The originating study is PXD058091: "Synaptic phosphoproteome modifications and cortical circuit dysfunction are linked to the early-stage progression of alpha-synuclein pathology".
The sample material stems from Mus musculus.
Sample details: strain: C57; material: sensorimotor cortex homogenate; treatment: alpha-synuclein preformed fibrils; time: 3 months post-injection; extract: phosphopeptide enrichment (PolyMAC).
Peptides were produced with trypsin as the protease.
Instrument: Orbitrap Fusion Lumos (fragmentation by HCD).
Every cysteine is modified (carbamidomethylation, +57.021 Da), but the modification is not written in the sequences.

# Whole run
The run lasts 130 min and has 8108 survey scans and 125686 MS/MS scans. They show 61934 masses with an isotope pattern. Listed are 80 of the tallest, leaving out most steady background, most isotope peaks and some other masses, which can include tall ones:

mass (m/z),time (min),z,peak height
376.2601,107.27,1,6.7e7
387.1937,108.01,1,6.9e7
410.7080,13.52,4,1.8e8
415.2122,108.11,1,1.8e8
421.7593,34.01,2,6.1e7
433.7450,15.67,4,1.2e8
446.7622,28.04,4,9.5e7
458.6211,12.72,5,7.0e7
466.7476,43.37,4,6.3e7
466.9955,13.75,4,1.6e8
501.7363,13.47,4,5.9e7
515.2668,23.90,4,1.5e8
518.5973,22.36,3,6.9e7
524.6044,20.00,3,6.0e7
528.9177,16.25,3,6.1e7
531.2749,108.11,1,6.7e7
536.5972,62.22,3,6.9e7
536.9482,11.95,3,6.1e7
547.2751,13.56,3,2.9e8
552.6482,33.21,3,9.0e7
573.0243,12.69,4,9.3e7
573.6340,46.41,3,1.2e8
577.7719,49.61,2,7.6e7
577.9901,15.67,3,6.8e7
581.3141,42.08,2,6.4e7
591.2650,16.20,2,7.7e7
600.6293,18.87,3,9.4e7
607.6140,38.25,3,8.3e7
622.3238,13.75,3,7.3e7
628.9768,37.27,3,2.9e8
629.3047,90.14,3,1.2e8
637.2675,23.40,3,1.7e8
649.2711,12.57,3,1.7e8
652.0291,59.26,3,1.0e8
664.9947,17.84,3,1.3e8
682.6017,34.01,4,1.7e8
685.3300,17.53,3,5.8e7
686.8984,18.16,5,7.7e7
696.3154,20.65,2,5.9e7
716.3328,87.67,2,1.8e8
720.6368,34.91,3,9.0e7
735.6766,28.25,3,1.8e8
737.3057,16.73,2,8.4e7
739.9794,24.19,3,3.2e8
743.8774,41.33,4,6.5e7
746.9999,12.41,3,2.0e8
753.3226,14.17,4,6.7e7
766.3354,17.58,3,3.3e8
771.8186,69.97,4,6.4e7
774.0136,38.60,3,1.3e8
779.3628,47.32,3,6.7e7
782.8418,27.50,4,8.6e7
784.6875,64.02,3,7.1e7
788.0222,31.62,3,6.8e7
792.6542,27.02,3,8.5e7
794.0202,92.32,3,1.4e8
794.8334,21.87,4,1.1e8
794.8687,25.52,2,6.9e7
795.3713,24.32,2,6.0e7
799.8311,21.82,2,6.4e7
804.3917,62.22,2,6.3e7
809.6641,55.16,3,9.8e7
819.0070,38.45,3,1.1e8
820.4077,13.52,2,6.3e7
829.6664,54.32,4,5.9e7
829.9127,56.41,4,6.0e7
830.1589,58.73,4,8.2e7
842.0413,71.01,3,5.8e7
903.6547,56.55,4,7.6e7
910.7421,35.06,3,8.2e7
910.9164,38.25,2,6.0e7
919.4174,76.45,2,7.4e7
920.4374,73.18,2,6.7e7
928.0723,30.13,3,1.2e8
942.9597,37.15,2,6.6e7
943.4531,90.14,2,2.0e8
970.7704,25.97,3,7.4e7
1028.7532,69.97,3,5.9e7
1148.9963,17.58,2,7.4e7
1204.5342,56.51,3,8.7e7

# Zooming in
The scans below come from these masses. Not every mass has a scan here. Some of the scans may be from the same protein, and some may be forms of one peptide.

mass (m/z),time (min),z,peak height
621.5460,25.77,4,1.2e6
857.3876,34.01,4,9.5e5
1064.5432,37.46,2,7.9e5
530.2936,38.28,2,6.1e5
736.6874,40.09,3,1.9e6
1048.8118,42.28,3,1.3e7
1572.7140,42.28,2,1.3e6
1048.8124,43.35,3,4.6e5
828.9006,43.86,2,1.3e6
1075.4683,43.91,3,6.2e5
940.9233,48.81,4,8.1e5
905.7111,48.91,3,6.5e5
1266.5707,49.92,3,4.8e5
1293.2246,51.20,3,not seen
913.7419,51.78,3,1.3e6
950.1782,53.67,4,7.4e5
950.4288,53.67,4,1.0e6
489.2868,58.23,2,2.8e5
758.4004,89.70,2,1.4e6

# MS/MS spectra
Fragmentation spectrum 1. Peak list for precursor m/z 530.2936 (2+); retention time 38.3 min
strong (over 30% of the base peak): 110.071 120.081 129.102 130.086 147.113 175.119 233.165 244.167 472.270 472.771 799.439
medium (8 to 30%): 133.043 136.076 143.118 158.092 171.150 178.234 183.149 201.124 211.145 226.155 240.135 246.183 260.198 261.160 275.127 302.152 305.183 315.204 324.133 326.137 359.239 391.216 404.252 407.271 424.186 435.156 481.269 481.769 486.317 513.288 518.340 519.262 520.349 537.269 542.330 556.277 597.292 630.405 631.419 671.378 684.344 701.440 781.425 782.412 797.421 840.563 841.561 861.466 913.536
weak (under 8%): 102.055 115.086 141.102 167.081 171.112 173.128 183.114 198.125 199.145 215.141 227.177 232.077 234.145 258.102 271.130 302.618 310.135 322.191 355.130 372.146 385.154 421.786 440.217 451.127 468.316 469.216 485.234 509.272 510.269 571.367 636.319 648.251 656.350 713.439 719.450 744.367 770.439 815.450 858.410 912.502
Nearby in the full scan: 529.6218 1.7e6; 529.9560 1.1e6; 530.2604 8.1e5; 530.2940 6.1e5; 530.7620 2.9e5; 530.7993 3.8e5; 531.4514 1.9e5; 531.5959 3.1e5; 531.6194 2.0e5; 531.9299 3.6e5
Fragment annotation:
* 102.055 = E immonium
* 120.081 = F immonium
* 129.102 = y1-H2O+
* 130.086 = y1-NH3+
* 147.113 = y1+
* 226.155 = y2-H2O+
* 233.165 = a2+
* 244.167 = y2+
* 261.160 = b2+
* 315.204 = y3+
* 391.216 = y7-H2O++
* 485.234 = int. LQEN
* 542.330 = y5+
* 671.378 = y6+
* 781.425 = y7-H2O+
* 782.412 = y7-NH3+
* 799.439 = y7+
Candidate: FLQENLAPK (prob. 90%)
Source protein: Isovaleryl-CoA dehydrogenase, mitochondrial (Ivd, Q9JHI5)

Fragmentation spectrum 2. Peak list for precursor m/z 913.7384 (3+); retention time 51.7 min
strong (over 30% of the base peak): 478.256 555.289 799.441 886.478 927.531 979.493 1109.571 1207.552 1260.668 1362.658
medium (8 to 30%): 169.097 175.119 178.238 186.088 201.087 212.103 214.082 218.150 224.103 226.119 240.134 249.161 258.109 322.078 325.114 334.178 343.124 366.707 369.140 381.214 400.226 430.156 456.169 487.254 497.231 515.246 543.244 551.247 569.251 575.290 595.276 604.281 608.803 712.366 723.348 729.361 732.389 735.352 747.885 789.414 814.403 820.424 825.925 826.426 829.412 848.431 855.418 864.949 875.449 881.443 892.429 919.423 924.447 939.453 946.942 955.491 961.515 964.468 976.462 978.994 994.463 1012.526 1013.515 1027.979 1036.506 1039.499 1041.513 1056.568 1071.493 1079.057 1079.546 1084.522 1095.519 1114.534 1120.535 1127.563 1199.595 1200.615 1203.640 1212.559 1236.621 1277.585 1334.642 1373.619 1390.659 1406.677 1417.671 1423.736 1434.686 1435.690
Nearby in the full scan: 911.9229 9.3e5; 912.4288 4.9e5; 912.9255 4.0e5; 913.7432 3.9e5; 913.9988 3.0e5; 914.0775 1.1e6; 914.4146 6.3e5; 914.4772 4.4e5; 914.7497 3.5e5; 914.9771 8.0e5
Fragment annotation:
* 218.150 = y2+
* 258.109 = b3-H3PO4+
* 322.078 = int. PGS(ph)
* 366.707 = y6++
* 381.214 = y3+
* 478.256 = y9-H3PO4++
* 497.231 = b9-H3PO4++
* 555.289 = y11-H3PO4++
* 595.276 = y11-H2O++
* 604.281 = y11++
* 789.414 = y7+
* 886.478 = y8+
* 955.491 = y9-H3PO4+
* 978.994 = y19-H3PO4++
* 979.493 = y19-H3PO4++ 13C
* 1012.526 = y10-H3PO4+
* 1027.979 = y19++
* 1079.057 = y21-H3PO4++
* 1084.522 = y20++
* 1109.571 = y11-H3PO4+
* 1207.552 = y11+
* 1212.559 = b23-H3PO4++
* 1390.659 = y13-NH3+
* 1434.686 = b14-H3PO4+
* 1435.690 = b14-H3PO4+ 13C
Candidate: TS(ph)SESIYSRPGSSIPGS(ph)PGHTIYAK (prob. 40%); or T(ph)SSESIYSRPGSSIPGS(ph)PGHTIYAK (prob. 35%); or TSS(ph)ESIYSRPGSSIPGS(ph)PGHTIYAK (prob. 20%)
Source protein: Actin-binding LIM protein 1 (Ablim1, Q8K4G5)
Probable second peptide in the scan: GIYAYGFEKPSAIQQR (2+), giving y1+ 175.119, b3+ 334.178, y7+ 799.441, y8+ 927.531, y10+ 1203.640, y11+ 1260.668, y12+ 1423.736

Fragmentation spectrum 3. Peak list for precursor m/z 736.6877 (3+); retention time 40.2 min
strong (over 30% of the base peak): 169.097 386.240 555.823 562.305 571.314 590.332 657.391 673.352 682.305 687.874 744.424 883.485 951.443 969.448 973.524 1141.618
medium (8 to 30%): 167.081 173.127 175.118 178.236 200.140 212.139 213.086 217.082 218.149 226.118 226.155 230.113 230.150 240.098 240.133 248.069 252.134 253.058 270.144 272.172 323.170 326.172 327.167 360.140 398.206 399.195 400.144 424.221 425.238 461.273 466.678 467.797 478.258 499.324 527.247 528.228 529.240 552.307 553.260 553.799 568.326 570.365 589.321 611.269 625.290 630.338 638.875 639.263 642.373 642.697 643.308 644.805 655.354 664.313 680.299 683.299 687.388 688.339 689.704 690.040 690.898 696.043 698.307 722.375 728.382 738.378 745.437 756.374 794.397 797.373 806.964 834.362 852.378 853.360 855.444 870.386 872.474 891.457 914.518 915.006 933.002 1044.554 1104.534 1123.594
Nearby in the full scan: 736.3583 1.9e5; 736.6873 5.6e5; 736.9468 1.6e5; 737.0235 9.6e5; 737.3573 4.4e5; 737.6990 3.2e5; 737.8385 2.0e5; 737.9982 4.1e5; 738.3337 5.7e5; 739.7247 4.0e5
Fragment annotation:
* 200.140 = y2-H2O+
* 218.149 = y2+
* 240.133 = int. PAA
* 252.134 = b3-H3PO4+
* 253.058 = b2+
* 270.144 = int. PAT
* 323.170 = b4-H3PO4+
* 360.140 = int. TEE
* 386.240 = y4+
* 424.221 = b5-H3PO4+
* 478.258 = y10-H2O++
* 499.324 = y5+
* 528.228 = int. PATEE
* 553.260 = b6-H3PO4+
* 562.305 = y12-H2O++
* 570.365 = y6+
* 571.314 = y12++
* 657.391 = y7+
* 682.305 = b7-H3PO4+
* 744.424 = y8+
* 855.444 = y9-NH3+
* 870.386 = b9-H3PO4+
* 872.474 = y9+
* 969.448 = b10-H3PO4+
* 973.524 = y10+
* 1044.554 = y11+
* 1123.594 = y12-H2O+
* 1141.618 = y12+
Candidate: AT(ph)PATEESTVPATQSSALPAAK (prob. 60%); or ATPATEES(ph)TVPATQSSALPAAK (prob. 15%); or ATPAT(ph)EESTVPATQSSALPAAK (prob. 10%); or ATPATEEST(ph)VPATQSSALPAAK (prob. 10%)
Source protein: CaM kinase-like vesicle-associated protein (Camkv, Q3UHL1)

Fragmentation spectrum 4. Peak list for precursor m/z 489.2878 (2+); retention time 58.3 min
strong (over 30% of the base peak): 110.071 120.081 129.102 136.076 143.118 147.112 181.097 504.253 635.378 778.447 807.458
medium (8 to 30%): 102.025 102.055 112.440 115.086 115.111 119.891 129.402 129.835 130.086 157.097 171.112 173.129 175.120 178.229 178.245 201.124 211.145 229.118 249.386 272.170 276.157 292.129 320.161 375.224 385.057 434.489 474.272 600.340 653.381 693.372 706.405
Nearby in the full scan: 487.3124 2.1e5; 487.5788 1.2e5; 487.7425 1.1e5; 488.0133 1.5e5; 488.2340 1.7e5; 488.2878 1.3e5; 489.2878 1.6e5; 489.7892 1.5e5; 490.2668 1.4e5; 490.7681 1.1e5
Fragment annotation:
* 102.055 = E immonium
* 120.081 = F immonium
* 129.102 = y1-H2O+
* 130.086 = y1-NH3+
* 143.118 = a2+
* 147.112 = y1+
* 171.112 = b2+
* 276.157 = y2+
* 320.161 = int. TAF
* 375.224 = y3+
* 635.378 = y5+
* 706.405 = y6+
* 807.458 = y7+
Candidate: GITAFIVEK (prob. 99%)
Source protein: Isovaleryl-CoA dehydrogenase, mitochondrial (Ivd, Q9JHI5)

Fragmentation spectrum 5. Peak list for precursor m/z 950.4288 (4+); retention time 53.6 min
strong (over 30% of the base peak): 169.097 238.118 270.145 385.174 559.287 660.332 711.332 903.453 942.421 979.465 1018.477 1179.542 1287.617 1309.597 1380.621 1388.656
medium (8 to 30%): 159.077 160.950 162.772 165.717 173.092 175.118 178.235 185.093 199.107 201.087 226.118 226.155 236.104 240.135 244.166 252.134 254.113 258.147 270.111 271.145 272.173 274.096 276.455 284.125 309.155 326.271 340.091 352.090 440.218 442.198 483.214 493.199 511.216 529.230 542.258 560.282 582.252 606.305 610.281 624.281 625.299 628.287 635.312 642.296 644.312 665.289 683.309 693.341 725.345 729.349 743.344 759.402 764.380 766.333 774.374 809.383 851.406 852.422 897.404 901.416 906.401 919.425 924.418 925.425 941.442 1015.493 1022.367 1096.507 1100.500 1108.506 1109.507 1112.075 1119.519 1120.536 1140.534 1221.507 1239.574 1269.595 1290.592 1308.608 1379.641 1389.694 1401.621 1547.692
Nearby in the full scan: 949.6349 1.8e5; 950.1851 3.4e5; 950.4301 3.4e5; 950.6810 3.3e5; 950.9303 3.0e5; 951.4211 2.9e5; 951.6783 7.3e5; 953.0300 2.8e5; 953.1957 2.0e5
Fragment annotation:
* 159.077 = b2+
* 175.118 = y1+
* 240.135 = int. GSI-H2O
* 252.134 = int. PAT-H2O
* 258.147 = int. GSI
* 270.145 = int. PAT
* 271.145 = y5-H2O++
* 340.091 = b3+
* 385.174 = int. PATD
* 542.258 = y5-NH3+
* 559.287 = y5+
* 635.312 = y13-H2O++
* 644.312 = y13++
* 660.332 = y6+
* 683.309 = b8-H3PO4+
* 759.402 = y7+
* 903.453 = y9+
* 942.421 = b11-H3PO4+
* 1015.493 = y21++
* 1018.477 = y10+
* 1022.367 = b11-H2O+
* 1119.519 = y11+
* 1269.595 = y13-H2O+
* 1287.617 = y13+
* 1379.641 = y29++
* 1388.656 = y14+
Candidate: SAT(ph)PATDGSATPATDGSVTPATDGSITPATDGSVTPATDR with an M+1 precursor (prob. 75%); or S(ph)ATPATDGSATPATDGSVTPATDGSITPATDGSVTPATDR with an M+1 precursor (prob. 10%)
Source protein: CaM kinase-like vesicle-associated protein (Camkv, Q3UHL1)

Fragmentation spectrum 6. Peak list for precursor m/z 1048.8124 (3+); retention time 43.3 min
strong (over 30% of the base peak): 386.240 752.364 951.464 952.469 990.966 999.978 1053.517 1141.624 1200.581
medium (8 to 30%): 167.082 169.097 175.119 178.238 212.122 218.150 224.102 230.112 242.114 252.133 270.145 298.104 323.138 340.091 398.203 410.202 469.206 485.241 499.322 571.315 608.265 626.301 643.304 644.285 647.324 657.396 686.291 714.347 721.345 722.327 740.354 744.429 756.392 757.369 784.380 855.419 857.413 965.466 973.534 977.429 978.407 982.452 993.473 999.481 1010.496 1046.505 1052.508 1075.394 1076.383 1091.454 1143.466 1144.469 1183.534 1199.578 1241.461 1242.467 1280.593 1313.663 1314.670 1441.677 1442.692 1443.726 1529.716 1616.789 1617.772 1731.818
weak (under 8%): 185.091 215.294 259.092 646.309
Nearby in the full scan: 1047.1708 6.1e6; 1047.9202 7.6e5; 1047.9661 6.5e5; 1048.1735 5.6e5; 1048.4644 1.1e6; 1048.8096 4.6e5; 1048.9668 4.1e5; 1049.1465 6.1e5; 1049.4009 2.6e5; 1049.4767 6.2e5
Fragment annotation:
* 218.150 = y2+
* 242.114 = b3-H3PO4+
* 340.091 = b3+
* 386.240 = y4+
* 410.202 = b5-H3PO4+
* 499.322 = y5+
* 571.315 = y12++
* 657.396 = y7+
* 744.429 = y8+
* 973.534 = y10+
* 1091.454 = b11-H3PO4+
* 1141.624 = y12+
Candidate: S(ph)ATPATDGRAT(ph)PATEESTVPATQSSALPAAK (prob. 35%); or SAT(ph)PATDGRAT(ph)PATEESTVPATQSSALPAAK (prob. 25%); or S(ph)ATPAT(ph)DGRATPATEESTVPATQSSALPAAK (prob. 5%)
Source protein: CaM kinase-like vesicle-associated protein (Camkv, Q3UHL1), if the peptide is right

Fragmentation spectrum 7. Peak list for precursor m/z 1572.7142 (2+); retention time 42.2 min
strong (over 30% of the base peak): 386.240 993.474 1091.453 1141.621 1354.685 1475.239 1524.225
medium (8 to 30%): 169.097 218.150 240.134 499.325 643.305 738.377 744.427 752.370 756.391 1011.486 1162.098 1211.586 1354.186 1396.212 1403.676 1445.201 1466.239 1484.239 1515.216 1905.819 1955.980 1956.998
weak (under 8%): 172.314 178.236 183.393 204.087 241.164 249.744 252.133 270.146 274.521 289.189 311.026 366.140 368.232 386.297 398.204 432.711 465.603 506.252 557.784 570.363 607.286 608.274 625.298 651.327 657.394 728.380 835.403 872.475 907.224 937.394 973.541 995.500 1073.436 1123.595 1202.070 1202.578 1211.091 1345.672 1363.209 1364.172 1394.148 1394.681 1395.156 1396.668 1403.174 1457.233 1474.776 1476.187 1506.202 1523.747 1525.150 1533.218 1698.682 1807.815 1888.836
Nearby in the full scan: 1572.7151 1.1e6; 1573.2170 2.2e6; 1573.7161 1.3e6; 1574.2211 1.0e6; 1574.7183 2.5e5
Fragment annotation:
* 169.097 = int. PA
* 218.150 = y2+
* 240.134 = int. PAA
* 252.133 = int. ATP-H2O
* 270.146 = int. ATP
* 289.189 = y3+
* 368.232 = y4-H2O+
* 386.240 = y4+
* 398.204 = int. PATQ
* 499.325 = y5+
* 570.363 = y6+
* 657.394 = y7+
* 744.427 = y8+
* 973.541 = y10+
* 1011.486 = b11-H3PO4+
* 1091.453 = b11-H2O+
* 1141.621 = y12+
* 1162.098 = y24-H3PO4++
* 1202.578 = y24-NH3++
* 1211.091 = y24++
* 1211.586 = y24++ 13C
* 1354.186 = y28-H3PO4++
* 1354.685 = y28-H3PO4++ 13C
* 1403.174 = y28++
* 1905.819 = b19-H3PO4+
Candidate: S(ph)ATPATDGRATPATEES(ph)TVPATQSSALPAAK (prob. 35%); or S(ph)ATPATDGRATPATEEST(ph)VPATQSSALPAAK (prob. 25%); or S(ph)ATPATDGRAT(ph)PATEESTVPATQSSALPAAK (prob. 20%); or S(ph)ATPATDGRATPAT(ph)EESTVPATQSSALPAAK (prob. 5%)
Source protein: CaM kinase-like vesicle-associated protein (Camkv, Q3UHL1)

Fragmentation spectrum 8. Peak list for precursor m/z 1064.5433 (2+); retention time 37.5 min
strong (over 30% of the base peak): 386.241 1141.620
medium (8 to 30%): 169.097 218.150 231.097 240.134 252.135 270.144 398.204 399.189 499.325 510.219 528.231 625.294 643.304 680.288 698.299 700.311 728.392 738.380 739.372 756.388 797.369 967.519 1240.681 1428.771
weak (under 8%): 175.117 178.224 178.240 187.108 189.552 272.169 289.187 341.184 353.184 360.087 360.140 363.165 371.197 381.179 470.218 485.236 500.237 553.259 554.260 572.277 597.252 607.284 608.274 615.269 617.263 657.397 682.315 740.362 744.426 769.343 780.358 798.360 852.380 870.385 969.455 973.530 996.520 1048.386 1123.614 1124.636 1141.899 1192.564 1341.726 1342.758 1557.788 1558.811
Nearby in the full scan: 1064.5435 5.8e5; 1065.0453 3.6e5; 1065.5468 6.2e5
Fragment annotation:
* 169.097 = int. PA
* 218.150 = y2+
* 231.097 = int. TE
* 240.134 = int. PAA
* 252.135 = b3-H2O+
* 270.144 = b3+
* 289.187 = y3+
* 341.184 = b4+
* 360.140 = int. TEE
* 386.241 = y4+
* 398.204 = int. PATQ
* 399.189 = int. PATE
* 485.236 = int. PATQS
* 499.325 = y5+
* 528.231 = int. PATEE
* 553.259 = b6-H2O+
* 657.397 = y7+
* 700.311 = b7+
* 744.426 = y8+
* 769.343 = b8-H2O+
* 870.385 = b9-H2O+
* 969.455 = b10-H2O+
* 973.530 = y10+
* 1123.614 = y12-H2O+
* 1141.620 = y12+
* 1240.681 = y13+
* 1341.726 = y14+
* 1428.771 = y15+
* 1557.788 = y16+
Candidate: ATPATEESTVPATQSSALPAAK (prob. 98%)
Source protein: CaM kinase-like vesicle-associated protein (Camkv, Q3UHL1)

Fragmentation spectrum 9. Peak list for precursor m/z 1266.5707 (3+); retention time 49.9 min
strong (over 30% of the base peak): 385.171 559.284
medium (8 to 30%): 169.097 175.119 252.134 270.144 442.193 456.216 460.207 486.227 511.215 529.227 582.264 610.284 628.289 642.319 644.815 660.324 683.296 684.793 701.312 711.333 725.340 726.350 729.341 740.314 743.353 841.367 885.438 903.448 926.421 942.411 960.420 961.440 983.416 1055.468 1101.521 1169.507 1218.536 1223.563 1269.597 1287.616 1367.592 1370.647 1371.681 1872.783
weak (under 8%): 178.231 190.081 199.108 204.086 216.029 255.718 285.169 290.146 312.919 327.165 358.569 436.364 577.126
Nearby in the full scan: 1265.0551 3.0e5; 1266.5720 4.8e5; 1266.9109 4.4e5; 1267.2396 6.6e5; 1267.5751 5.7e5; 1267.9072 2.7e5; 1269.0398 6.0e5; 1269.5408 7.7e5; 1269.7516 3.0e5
Fragment annotation:
* 169.097 = int. PA
* 175.119 = y1+
* 199.108 = int. TP
* 252.134 = int. ATP-H2O
* 270.144 = int. ATP
* 290.146 = y2+
* 385.171 = int. PATD
* 442.193 = int. PATDG
* 529.227 = int. PATDGS
* 559.284 = y5+
* 642.319 = y6-H3PO4+
* 683.296 = b8-H2O+
* 701.312 = b8+
* 841.367 = b10-H2O+
* 885.438 = y9-H3PO4+
* 942.411 = b11-H2O+
* 960.420 = b11+
* 983.416 = y9+
* 1055.468 = y21++
* 1101.521 = y11-H3PO4+
* 1218.536 = y25-H2O++
* 1269.597 = y13-H3PO4+
* 1367.592 = y13+
* 1370.647 = y14-H3PO4+
Candidate: SATPATDGSATPATDGSVTPATDGSITPATDGSVT(ph)PATDR (prob. 50%); or SATPATDGSATPATDGSVTPATDGSITPATDGS(ph)VTPATDR (prob. 35%)
Source protein: CaM kinase-like vesicle-associated protein (Camkv, Q3UHL1)

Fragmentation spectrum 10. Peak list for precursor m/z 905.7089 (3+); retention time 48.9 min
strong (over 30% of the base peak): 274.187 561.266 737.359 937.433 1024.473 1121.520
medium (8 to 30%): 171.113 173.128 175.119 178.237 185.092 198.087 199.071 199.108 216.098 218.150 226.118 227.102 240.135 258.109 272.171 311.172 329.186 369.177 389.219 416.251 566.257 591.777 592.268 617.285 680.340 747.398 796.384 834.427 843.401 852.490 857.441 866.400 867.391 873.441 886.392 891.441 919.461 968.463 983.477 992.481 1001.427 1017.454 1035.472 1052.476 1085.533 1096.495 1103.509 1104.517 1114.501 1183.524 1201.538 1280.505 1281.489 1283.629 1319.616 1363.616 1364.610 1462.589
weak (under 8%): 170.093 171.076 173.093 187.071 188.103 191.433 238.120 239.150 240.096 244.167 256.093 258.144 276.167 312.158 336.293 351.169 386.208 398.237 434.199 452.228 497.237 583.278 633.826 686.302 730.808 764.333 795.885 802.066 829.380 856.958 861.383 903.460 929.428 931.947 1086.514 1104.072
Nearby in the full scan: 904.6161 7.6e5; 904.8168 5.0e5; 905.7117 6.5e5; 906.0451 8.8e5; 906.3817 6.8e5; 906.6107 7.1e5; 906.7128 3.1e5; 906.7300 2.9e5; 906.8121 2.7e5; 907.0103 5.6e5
Fragment annotation:
* 171.113 = int. LG
* 175.119 = y1+
* 185.092 = int. PS
* 187.071 = int. GE
* 188.103 = a2+
* 198.087 = b2-H2O+
* 199.071 = b2-NH3+
* 199.108 = int. PT
* 216.098 = b2+
* 240.096 = int. AEG-H2O
* 240.135 = int. SLG-H2O
* 258.109 = int. AEG
* 258.144 = int. SLG
* 274.187 = y2+
* 311.172 = b3-H2O+
* 312.158 = b3-NH3+
* 329.186 = b3+
* 369.177 = y6++
* 386.208 = b4+
* 389.219 = y3+
* 497.237 = b5-H2O+
* 561.266 = y10++
* 566.257 = b10-H3PO4++
* 680.340 = y5+
* 737.359 = y6+
* 866.400 = y7+
* 937.433 = y8+
* 968.463 = y17-H3PO4++
* 1017.454 = y17++
* 1024.473 = y9+
* 1103.509 = y10-H2O+
* 1104.517 = y10-NH3+
* 1121.520 = y10+
* 1201.538 = y21-H3PO4++
* 1319.616 = y12+
Candidate: QSLGES(ph)PRT(ph)LS(ph)PTPSAEGYQDVR (prob. 85%); or QSLGES(ph)PRTLS(ph)PT(ph)PSAEGYQDVR (prob. 10%)
Source protein: Actin-binding LIM protein 1 (Ablim1, Q8K4G5)

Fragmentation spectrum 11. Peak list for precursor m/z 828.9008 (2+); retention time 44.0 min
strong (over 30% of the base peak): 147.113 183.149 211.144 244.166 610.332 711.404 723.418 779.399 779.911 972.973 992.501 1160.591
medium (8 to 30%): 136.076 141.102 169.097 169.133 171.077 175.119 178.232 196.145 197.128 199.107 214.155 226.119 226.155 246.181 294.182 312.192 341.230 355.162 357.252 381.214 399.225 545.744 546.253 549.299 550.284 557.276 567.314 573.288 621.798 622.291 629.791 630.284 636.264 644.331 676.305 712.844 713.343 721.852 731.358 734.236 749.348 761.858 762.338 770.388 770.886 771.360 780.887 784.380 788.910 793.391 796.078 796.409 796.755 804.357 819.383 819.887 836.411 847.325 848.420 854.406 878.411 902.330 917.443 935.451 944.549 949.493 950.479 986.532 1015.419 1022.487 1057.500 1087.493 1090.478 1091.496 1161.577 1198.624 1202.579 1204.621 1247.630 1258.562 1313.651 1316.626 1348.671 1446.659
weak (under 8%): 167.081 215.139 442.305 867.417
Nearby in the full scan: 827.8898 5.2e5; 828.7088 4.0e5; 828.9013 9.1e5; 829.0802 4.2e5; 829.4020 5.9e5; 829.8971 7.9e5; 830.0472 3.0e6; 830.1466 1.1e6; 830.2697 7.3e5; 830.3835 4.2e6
Fragment annotation:
* 141.102 = int. PA-CO
* 147.113 = y1+
* 169.097 = int. PA
* 183.149 = a2+
* 197.128 = int. LT-H2O
* 211.144 = b2+
* 215.139 = int. LT
* 226.155 = y2-H2O+
* 244.166 = y2+
* 294.182 = b3-H2O+
* 312.192 = b3+
* 355.162 = int. PEQ
* 357.252 = y3+
* 381.214 = b4-H2O+
* 399.225 = b4+
* 545.744 = y9++
* 549.299 = b6-H2O+
* 567.314 = b6+
* 629.791 = y11++
* 711.404 = y6+
* 734.236 = int. PDS(ph)PEQ
* 771.360 = y14-H2O++
* 779.399 = b8+
* 779.911 = parent-H3PO4++
* 819.887 = parent-H2O++
* 848.420 = b9-H3PO4+
* 878.411 = y7+
* 992.501 = y9-H3PO4+
* 1090.478 = y9+
* 1160.591 = y11-H3PO4+
* 1202.579 = b12-H3PO4+
* 1247.630 = y12-H3PO4+
* 1258.562 = y11+
* 1348.671 = y13-H3PO4+
* 1446.659 = y13+
Candidate: PLTSPAPDS(ph)PEQIPK (prob. 99%)
Source protein: Rho family-interacting cell polarization regulator 1 (Ripor1, Q68FE6)

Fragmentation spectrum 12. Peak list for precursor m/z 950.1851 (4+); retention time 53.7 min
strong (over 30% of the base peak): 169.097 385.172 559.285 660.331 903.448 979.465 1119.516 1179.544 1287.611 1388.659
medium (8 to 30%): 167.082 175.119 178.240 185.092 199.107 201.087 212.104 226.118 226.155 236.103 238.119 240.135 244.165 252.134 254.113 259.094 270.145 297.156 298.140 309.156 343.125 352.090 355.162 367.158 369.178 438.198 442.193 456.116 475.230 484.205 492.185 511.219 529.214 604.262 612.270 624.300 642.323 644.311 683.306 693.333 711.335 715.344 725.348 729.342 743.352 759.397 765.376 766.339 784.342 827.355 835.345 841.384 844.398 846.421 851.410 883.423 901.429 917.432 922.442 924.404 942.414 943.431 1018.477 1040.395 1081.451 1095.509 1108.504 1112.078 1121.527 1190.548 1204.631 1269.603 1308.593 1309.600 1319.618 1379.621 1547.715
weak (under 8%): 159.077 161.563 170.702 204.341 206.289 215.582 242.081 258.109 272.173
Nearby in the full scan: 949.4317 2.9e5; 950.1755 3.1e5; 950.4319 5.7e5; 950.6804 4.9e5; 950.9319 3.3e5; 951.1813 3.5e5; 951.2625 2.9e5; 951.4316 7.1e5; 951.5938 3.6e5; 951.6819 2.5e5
Fragment annotation:
* 159.077 = b2+
* 175.119 = y1+
* 252.134 = int. PAT-H2O
* 270.145 = int. PAT
* 385.172 = int. PATD
* 442.193 = int. PATDG
* 559.285 = y5+
* 642.323 = y6-H2O+
* 644.311 = y13++
* 660.331 = y6+
* 683.306 = b8-H3PO4+
* 759.397 = y7+
* 846.421 = y8+
* 903.448 = y9+
* 922.442 = y19-H2O++
* 942.414 = b11-H3PO4+
* 1018.477 = y10+
* 1040.395 = b11+
* 1119.516 = y11+
* 1190.548 = y12+
* 1269.603 = y13-H2O+
* 1287.611 = y13+
* 1388.659 = y14+
Candidate: SAT(ph)PATDGSATPATDGSVTPATDGSITPATDGSVTPATDR (prob. 50%); or SATPATDGSAT(ph)PATDGSVTPATDGSITPATDGSVTPATDR (prob. 10%); or SATPAT(ph)DGSATPATDGSVTPATDGSITPATDGSVTPATDR (prob. 10%); or SATPATDGS(ph)ATPATDGSVTPATDGSITPATDGSVTPATDR (prob. 10%)
Source protein: CaM kinase-like vesicle-associated protein (Camkv, Q3UHL1), if the peptide is right

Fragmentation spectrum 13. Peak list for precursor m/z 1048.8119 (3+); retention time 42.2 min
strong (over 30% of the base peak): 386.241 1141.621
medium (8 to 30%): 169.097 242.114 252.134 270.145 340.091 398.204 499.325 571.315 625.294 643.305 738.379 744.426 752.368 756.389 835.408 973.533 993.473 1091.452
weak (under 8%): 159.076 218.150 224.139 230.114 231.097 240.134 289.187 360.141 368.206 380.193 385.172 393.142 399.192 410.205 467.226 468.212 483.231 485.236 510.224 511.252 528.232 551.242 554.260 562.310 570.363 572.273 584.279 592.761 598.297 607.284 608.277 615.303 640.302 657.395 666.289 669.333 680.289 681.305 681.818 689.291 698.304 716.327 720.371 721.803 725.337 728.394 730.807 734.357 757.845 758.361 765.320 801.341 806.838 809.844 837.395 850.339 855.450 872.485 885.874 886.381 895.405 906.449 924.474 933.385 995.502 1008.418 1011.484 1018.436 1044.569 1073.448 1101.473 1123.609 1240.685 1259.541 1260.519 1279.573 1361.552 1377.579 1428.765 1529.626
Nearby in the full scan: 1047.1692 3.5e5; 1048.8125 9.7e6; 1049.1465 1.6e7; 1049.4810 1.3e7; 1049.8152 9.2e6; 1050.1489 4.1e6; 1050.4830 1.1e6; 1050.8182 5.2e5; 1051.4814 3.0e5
Compared with scan 8, the neutral mass is about 1016.34 Da heavier. The peaks in common include scan 8's y4+, y5+, y7+, y8+, y10+, y12+, y13+ and y15+.
Fragment annotation:
* 159.076 = b2+
* 169.097 = int. PA
* 218.150 = y2+
* 230.114 = int. TQ
* 231.097 = int. TE
* 240.134 = int. PAA
* 242.114 = b3-H3PO4+
* 252.134 = int. PAT-H2O
* 270.145 = int. PAT
* 289.187 = y3+
* 340.091 = b3+
* 360.141 = int. TEE
* 385.172 = int. PATD
* 386.241 = y4+
* 398.204 = int. PATQ
* 410.205 = b5-H3PO4+
* 485.236 = int. PATQS
* 499.325 = y5+
* 511.252 = b6-H3PO4+
* 528.232 = int. PATEE
* 562.310 = y12-H2O++
* 570.363 = y6+
* 571.315 = y12++
* 598.297 = int. PATDGR
* 657.395 = y7+
* 744.426 = y8+
* 809.844 = b16-H3PO4++
* 855.450 = y9-NH3+
* 872.485 = y9+
* 973.533 = y10+
* 1008.418 = b10+
* 1044.569 = y11+
* 1091.452 = b11-H3PO4+
* 1123.609 = y12-H2O+
* 1141.621 = y12+
* 1240.685 = y13+
* 1259.541 = b13-H3PO4+
* 1428.765 = y15+
Candidate: SAT(ph)PATDGRAT(ph)PATEESTVPATQSSALPAAK (prob. 75%); or SAT(ph)PATDGRATPAT(ph)EESTVPATQSSALPAAK (prob. 10%); or S(ph)ATPATDGRAT(ph)PATEESTVPATQSSALPAAK (prob. 5%)
Source protein: CaM kinase-like vesicle-associated protein (Camkv, Q3UHL1)

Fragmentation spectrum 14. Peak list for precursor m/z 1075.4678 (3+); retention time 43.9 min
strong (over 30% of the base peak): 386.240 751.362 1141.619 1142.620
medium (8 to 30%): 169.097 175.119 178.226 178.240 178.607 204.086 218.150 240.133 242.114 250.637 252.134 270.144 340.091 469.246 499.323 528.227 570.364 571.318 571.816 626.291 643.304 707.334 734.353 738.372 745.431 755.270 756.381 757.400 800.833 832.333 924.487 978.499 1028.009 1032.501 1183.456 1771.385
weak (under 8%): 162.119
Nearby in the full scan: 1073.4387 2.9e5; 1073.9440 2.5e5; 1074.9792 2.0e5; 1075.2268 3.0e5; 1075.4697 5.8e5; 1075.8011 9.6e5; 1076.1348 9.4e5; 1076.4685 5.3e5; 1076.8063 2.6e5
Fragment annotation:
* 218.150 = y2+
* 240.133 = int. PAA
* 242.114 = b3-H3PO4+
* 252.134 = int. ATP-H2O
* 270.144 = int. ATP
* 340.091 = b3+
* 386.240 = y4+
* 499.323 = y5+
* 528.227 = int. PATEE
* 570.364 = y6+
* 571.318 = y12++
* 571.816 = y12++ 13C
* 978.499 = y20++
* 1141.619 = y12+
* 1142.620 = y12+ 13C
Candidate: S(ph)ATPAT(ph)DGRAT(ph)PATEESTVPATQSSALPAAK (prob. 20%); or SAT(ph)PAT(ph)DGRAT(ph)PATEESTVPATQSSALPAAK (prob. 15%)
Source protein: CaM kinase-like vesicle-associated protein (Camkv, Q3UHL1), if the peptide is right

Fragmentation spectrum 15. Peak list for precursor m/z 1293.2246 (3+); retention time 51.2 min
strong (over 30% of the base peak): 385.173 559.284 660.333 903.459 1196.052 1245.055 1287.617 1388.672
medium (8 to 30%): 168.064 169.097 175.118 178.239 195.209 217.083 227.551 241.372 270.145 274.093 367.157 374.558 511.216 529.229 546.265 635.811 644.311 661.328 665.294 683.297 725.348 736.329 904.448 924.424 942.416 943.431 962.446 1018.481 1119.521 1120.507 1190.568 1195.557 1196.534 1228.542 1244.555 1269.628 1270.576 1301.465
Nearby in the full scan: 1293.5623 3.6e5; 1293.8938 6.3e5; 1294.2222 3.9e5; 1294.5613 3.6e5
Fragment annotation:
* 169.097 = int. PA
* 175.118 = y1+
* 217.083 = int. TD
* 270.145 = int. PAT
* 385.173 = int. PATD
* 529.229 = int. PATDGS
* 559.284 = y5+
* 635.811 = y13-NH3++
* 644.311 = y13++
* 660.333 = y6+
* 683.297 = b8-H3PO4+
* 903.459 = y9+
* 942.416 = b11-H3PO4+
* 1018.481 = y10+
* 1119.521 = y11+
* 1190.568 = y12+
* 1269.628 = y13-H2O+
* 1270.576 = y13-NH3+
* 1287.617 = y13+
* 1388.672 = y14+
Candidate: SAT(ph)PATDGSATPATDGSVT(ph)PATDGSITPATDGSVTPATDR (prob. 15%); or SAT(ph)PATDGSATPATDGSVTPATDGS(ph)ITPATDGSVTPATDR (prob. 10%); or SATPATDGSAT(ph)PATDGSVT(ph)PATDGSITPATDGSVTPATDR (prob. 5%); or S(ph)ATPATDGSATPATDGSVT(ph)PATDGSITPATDGSVTPATDR (prob. 5%)
Source protein: CaM kinase-like vesicle-associated protein (Camkv, Q3UHL1), if the peptide is right

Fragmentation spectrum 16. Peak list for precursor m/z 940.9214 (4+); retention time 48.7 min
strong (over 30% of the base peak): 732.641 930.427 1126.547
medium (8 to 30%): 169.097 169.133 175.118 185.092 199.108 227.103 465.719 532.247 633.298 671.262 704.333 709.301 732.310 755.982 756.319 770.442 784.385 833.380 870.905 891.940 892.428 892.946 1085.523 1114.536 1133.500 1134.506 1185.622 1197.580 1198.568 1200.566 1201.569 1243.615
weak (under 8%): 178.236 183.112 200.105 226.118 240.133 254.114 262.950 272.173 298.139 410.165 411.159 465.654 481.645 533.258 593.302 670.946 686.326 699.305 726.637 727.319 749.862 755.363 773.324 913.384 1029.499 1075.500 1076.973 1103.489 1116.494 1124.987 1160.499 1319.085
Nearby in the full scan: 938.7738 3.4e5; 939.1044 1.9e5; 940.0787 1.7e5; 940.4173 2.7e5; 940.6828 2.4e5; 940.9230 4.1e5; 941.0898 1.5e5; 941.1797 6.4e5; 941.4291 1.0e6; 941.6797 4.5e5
Fragment annotation:
* 169.097 = int. AP
* 175.118 = y1+
* 185.092 = b2+
* 199.108 = int. PE-CO
* 200.105 = int. AQ
* 226.118 = int. PQ
* 227.103 = int. PE
* 254.114 = b3-H2O+
* 298.139 = int. APE
* 465.719 = y10++
* 532.247 = y6+
* 633.298 = y7+
* 686.326 = y8-H2O+
* 699.305 = b8-H3PO4+
* 704.333 = y8+
* 732.310 = b21+++
* 755.982 = b22+++
* 756.319 = b22+++ 13C
* 833.380 = y9+
* 913.384 = y10-NH3+
* 930.427 = y10+
* 1029.499 = y11+
* 1126.547 = y12+
* 1197.580 = y13+
Candidate: SPSSS(ph)PSSSAPEPQHSEHNLAAVAQAPVPEATGGAGDR (prob. 25%); or SPSSSPS(ph)SSAPEPQHSEHNLAAVAQAPVPEATGGAGDR (prob. 10%); or SPS(ph)SSPSSSAPEPQHSEHNLAAVAQAPVPEATGGAGDR (prob. 10%); or S(ph)PSSSPSSSAPEPQHSEHNLAAVAQAPVPEATGGAGDR (prob. 10%)
Source protein: Rho family-interacting cell polarization regulator 1 (Ripor1, Q68FE6), if the peptide is right

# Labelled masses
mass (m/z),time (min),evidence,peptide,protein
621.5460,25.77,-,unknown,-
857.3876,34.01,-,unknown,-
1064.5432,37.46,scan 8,ATPATEESTVPATQSSALPAAK,Camkv
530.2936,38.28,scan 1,FLQENLAPK,Ivd
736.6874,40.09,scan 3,AT(ph)PATEESTVPATQSSALPAAK (site uncertain),Camkv
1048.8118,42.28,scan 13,SAT(ph)PATDGRAT(ph)PATEESTVPATQSSALPAAK (site uncertain),Camkv
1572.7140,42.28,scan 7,S(ph)ATPATDGRATPATEES(ph)TVPATQSSALPAAK (site uncertain),Camkv
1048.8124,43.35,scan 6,S(ph)ATPATDGRAT(ph)PATEESTVPATQSSALPAAK (only a guess),"Camkv, if the peptide is right"
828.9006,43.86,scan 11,PLTSPAPDS(ph)PEQIPK,Ripor1
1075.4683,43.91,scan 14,S(ph)ATPAT(ph)DGRAT(ph)PATEESTVPATQSSALPAAK (only a guess),"Camkv, if the peptide is right"
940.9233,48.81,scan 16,SPSSS(ph)PSSSAPEPQHSEHNLAAVAQAPVPEATGGAGDR (only a guess),"Ripor1, if the peptide is right"
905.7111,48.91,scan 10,QSLGES(ph)PRT(ph)LS(ph)PTPSAEGYQDVR (site uncertain),Ablim1
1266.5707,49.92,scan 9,SATPATDGSATPATDGSVTPATDGSITPATDGSVT(ph)PATDR (site uncertain),Camkv
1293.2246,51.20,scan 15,SAT(ph)PATDGSATPATDGSVT(ph)PATDGSITPATDGSVTPATDR (only a guess),"Camkv, if the peptide is right"
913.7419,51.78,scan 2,TS(ph)SESIYSRPGSSIPGS(ph)PGHTIYAK (site uncertain),Ablim1
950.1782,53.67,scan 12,SAT(ph)PATDGSATPATDGSVTPATDGSITPATDGSVTPATDR (only a guess),"Camkv, if the peptide is right"
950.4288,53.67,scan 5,SAT(ph)PATDGSATPATDGSVTPATDGSITPATDGSVTPATDR with an M+1 precursor (site uncertain),Camkv
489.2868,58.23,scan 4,GITAFIVEK,Ivd
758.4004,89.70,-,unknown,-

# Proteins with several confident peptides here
- Scans 1 and 4: 2 peptides of Isovaleryl-CoA dehydrogenase, mitochondrial (Ivd, Q9JHI5). These scans cover residues 57-65 and 222-230 of its 424 residues.
- Scans 2 and 10: 2 peptides of Actin-binding LIM protein 1 (Ablim1, Q8K4G5). These scans cover residues 395-419 and 465-487 of its 861 residues.
- Scans 3, 5, 7, 8, 9 and 13: 3 peptides of CaM kinase-like vesicle-associated protein (Camkv, Q3UHL1). These scans cover residues 396-466 of its 512 residues. Scans 6, 12, 14 and 15 may belong here too.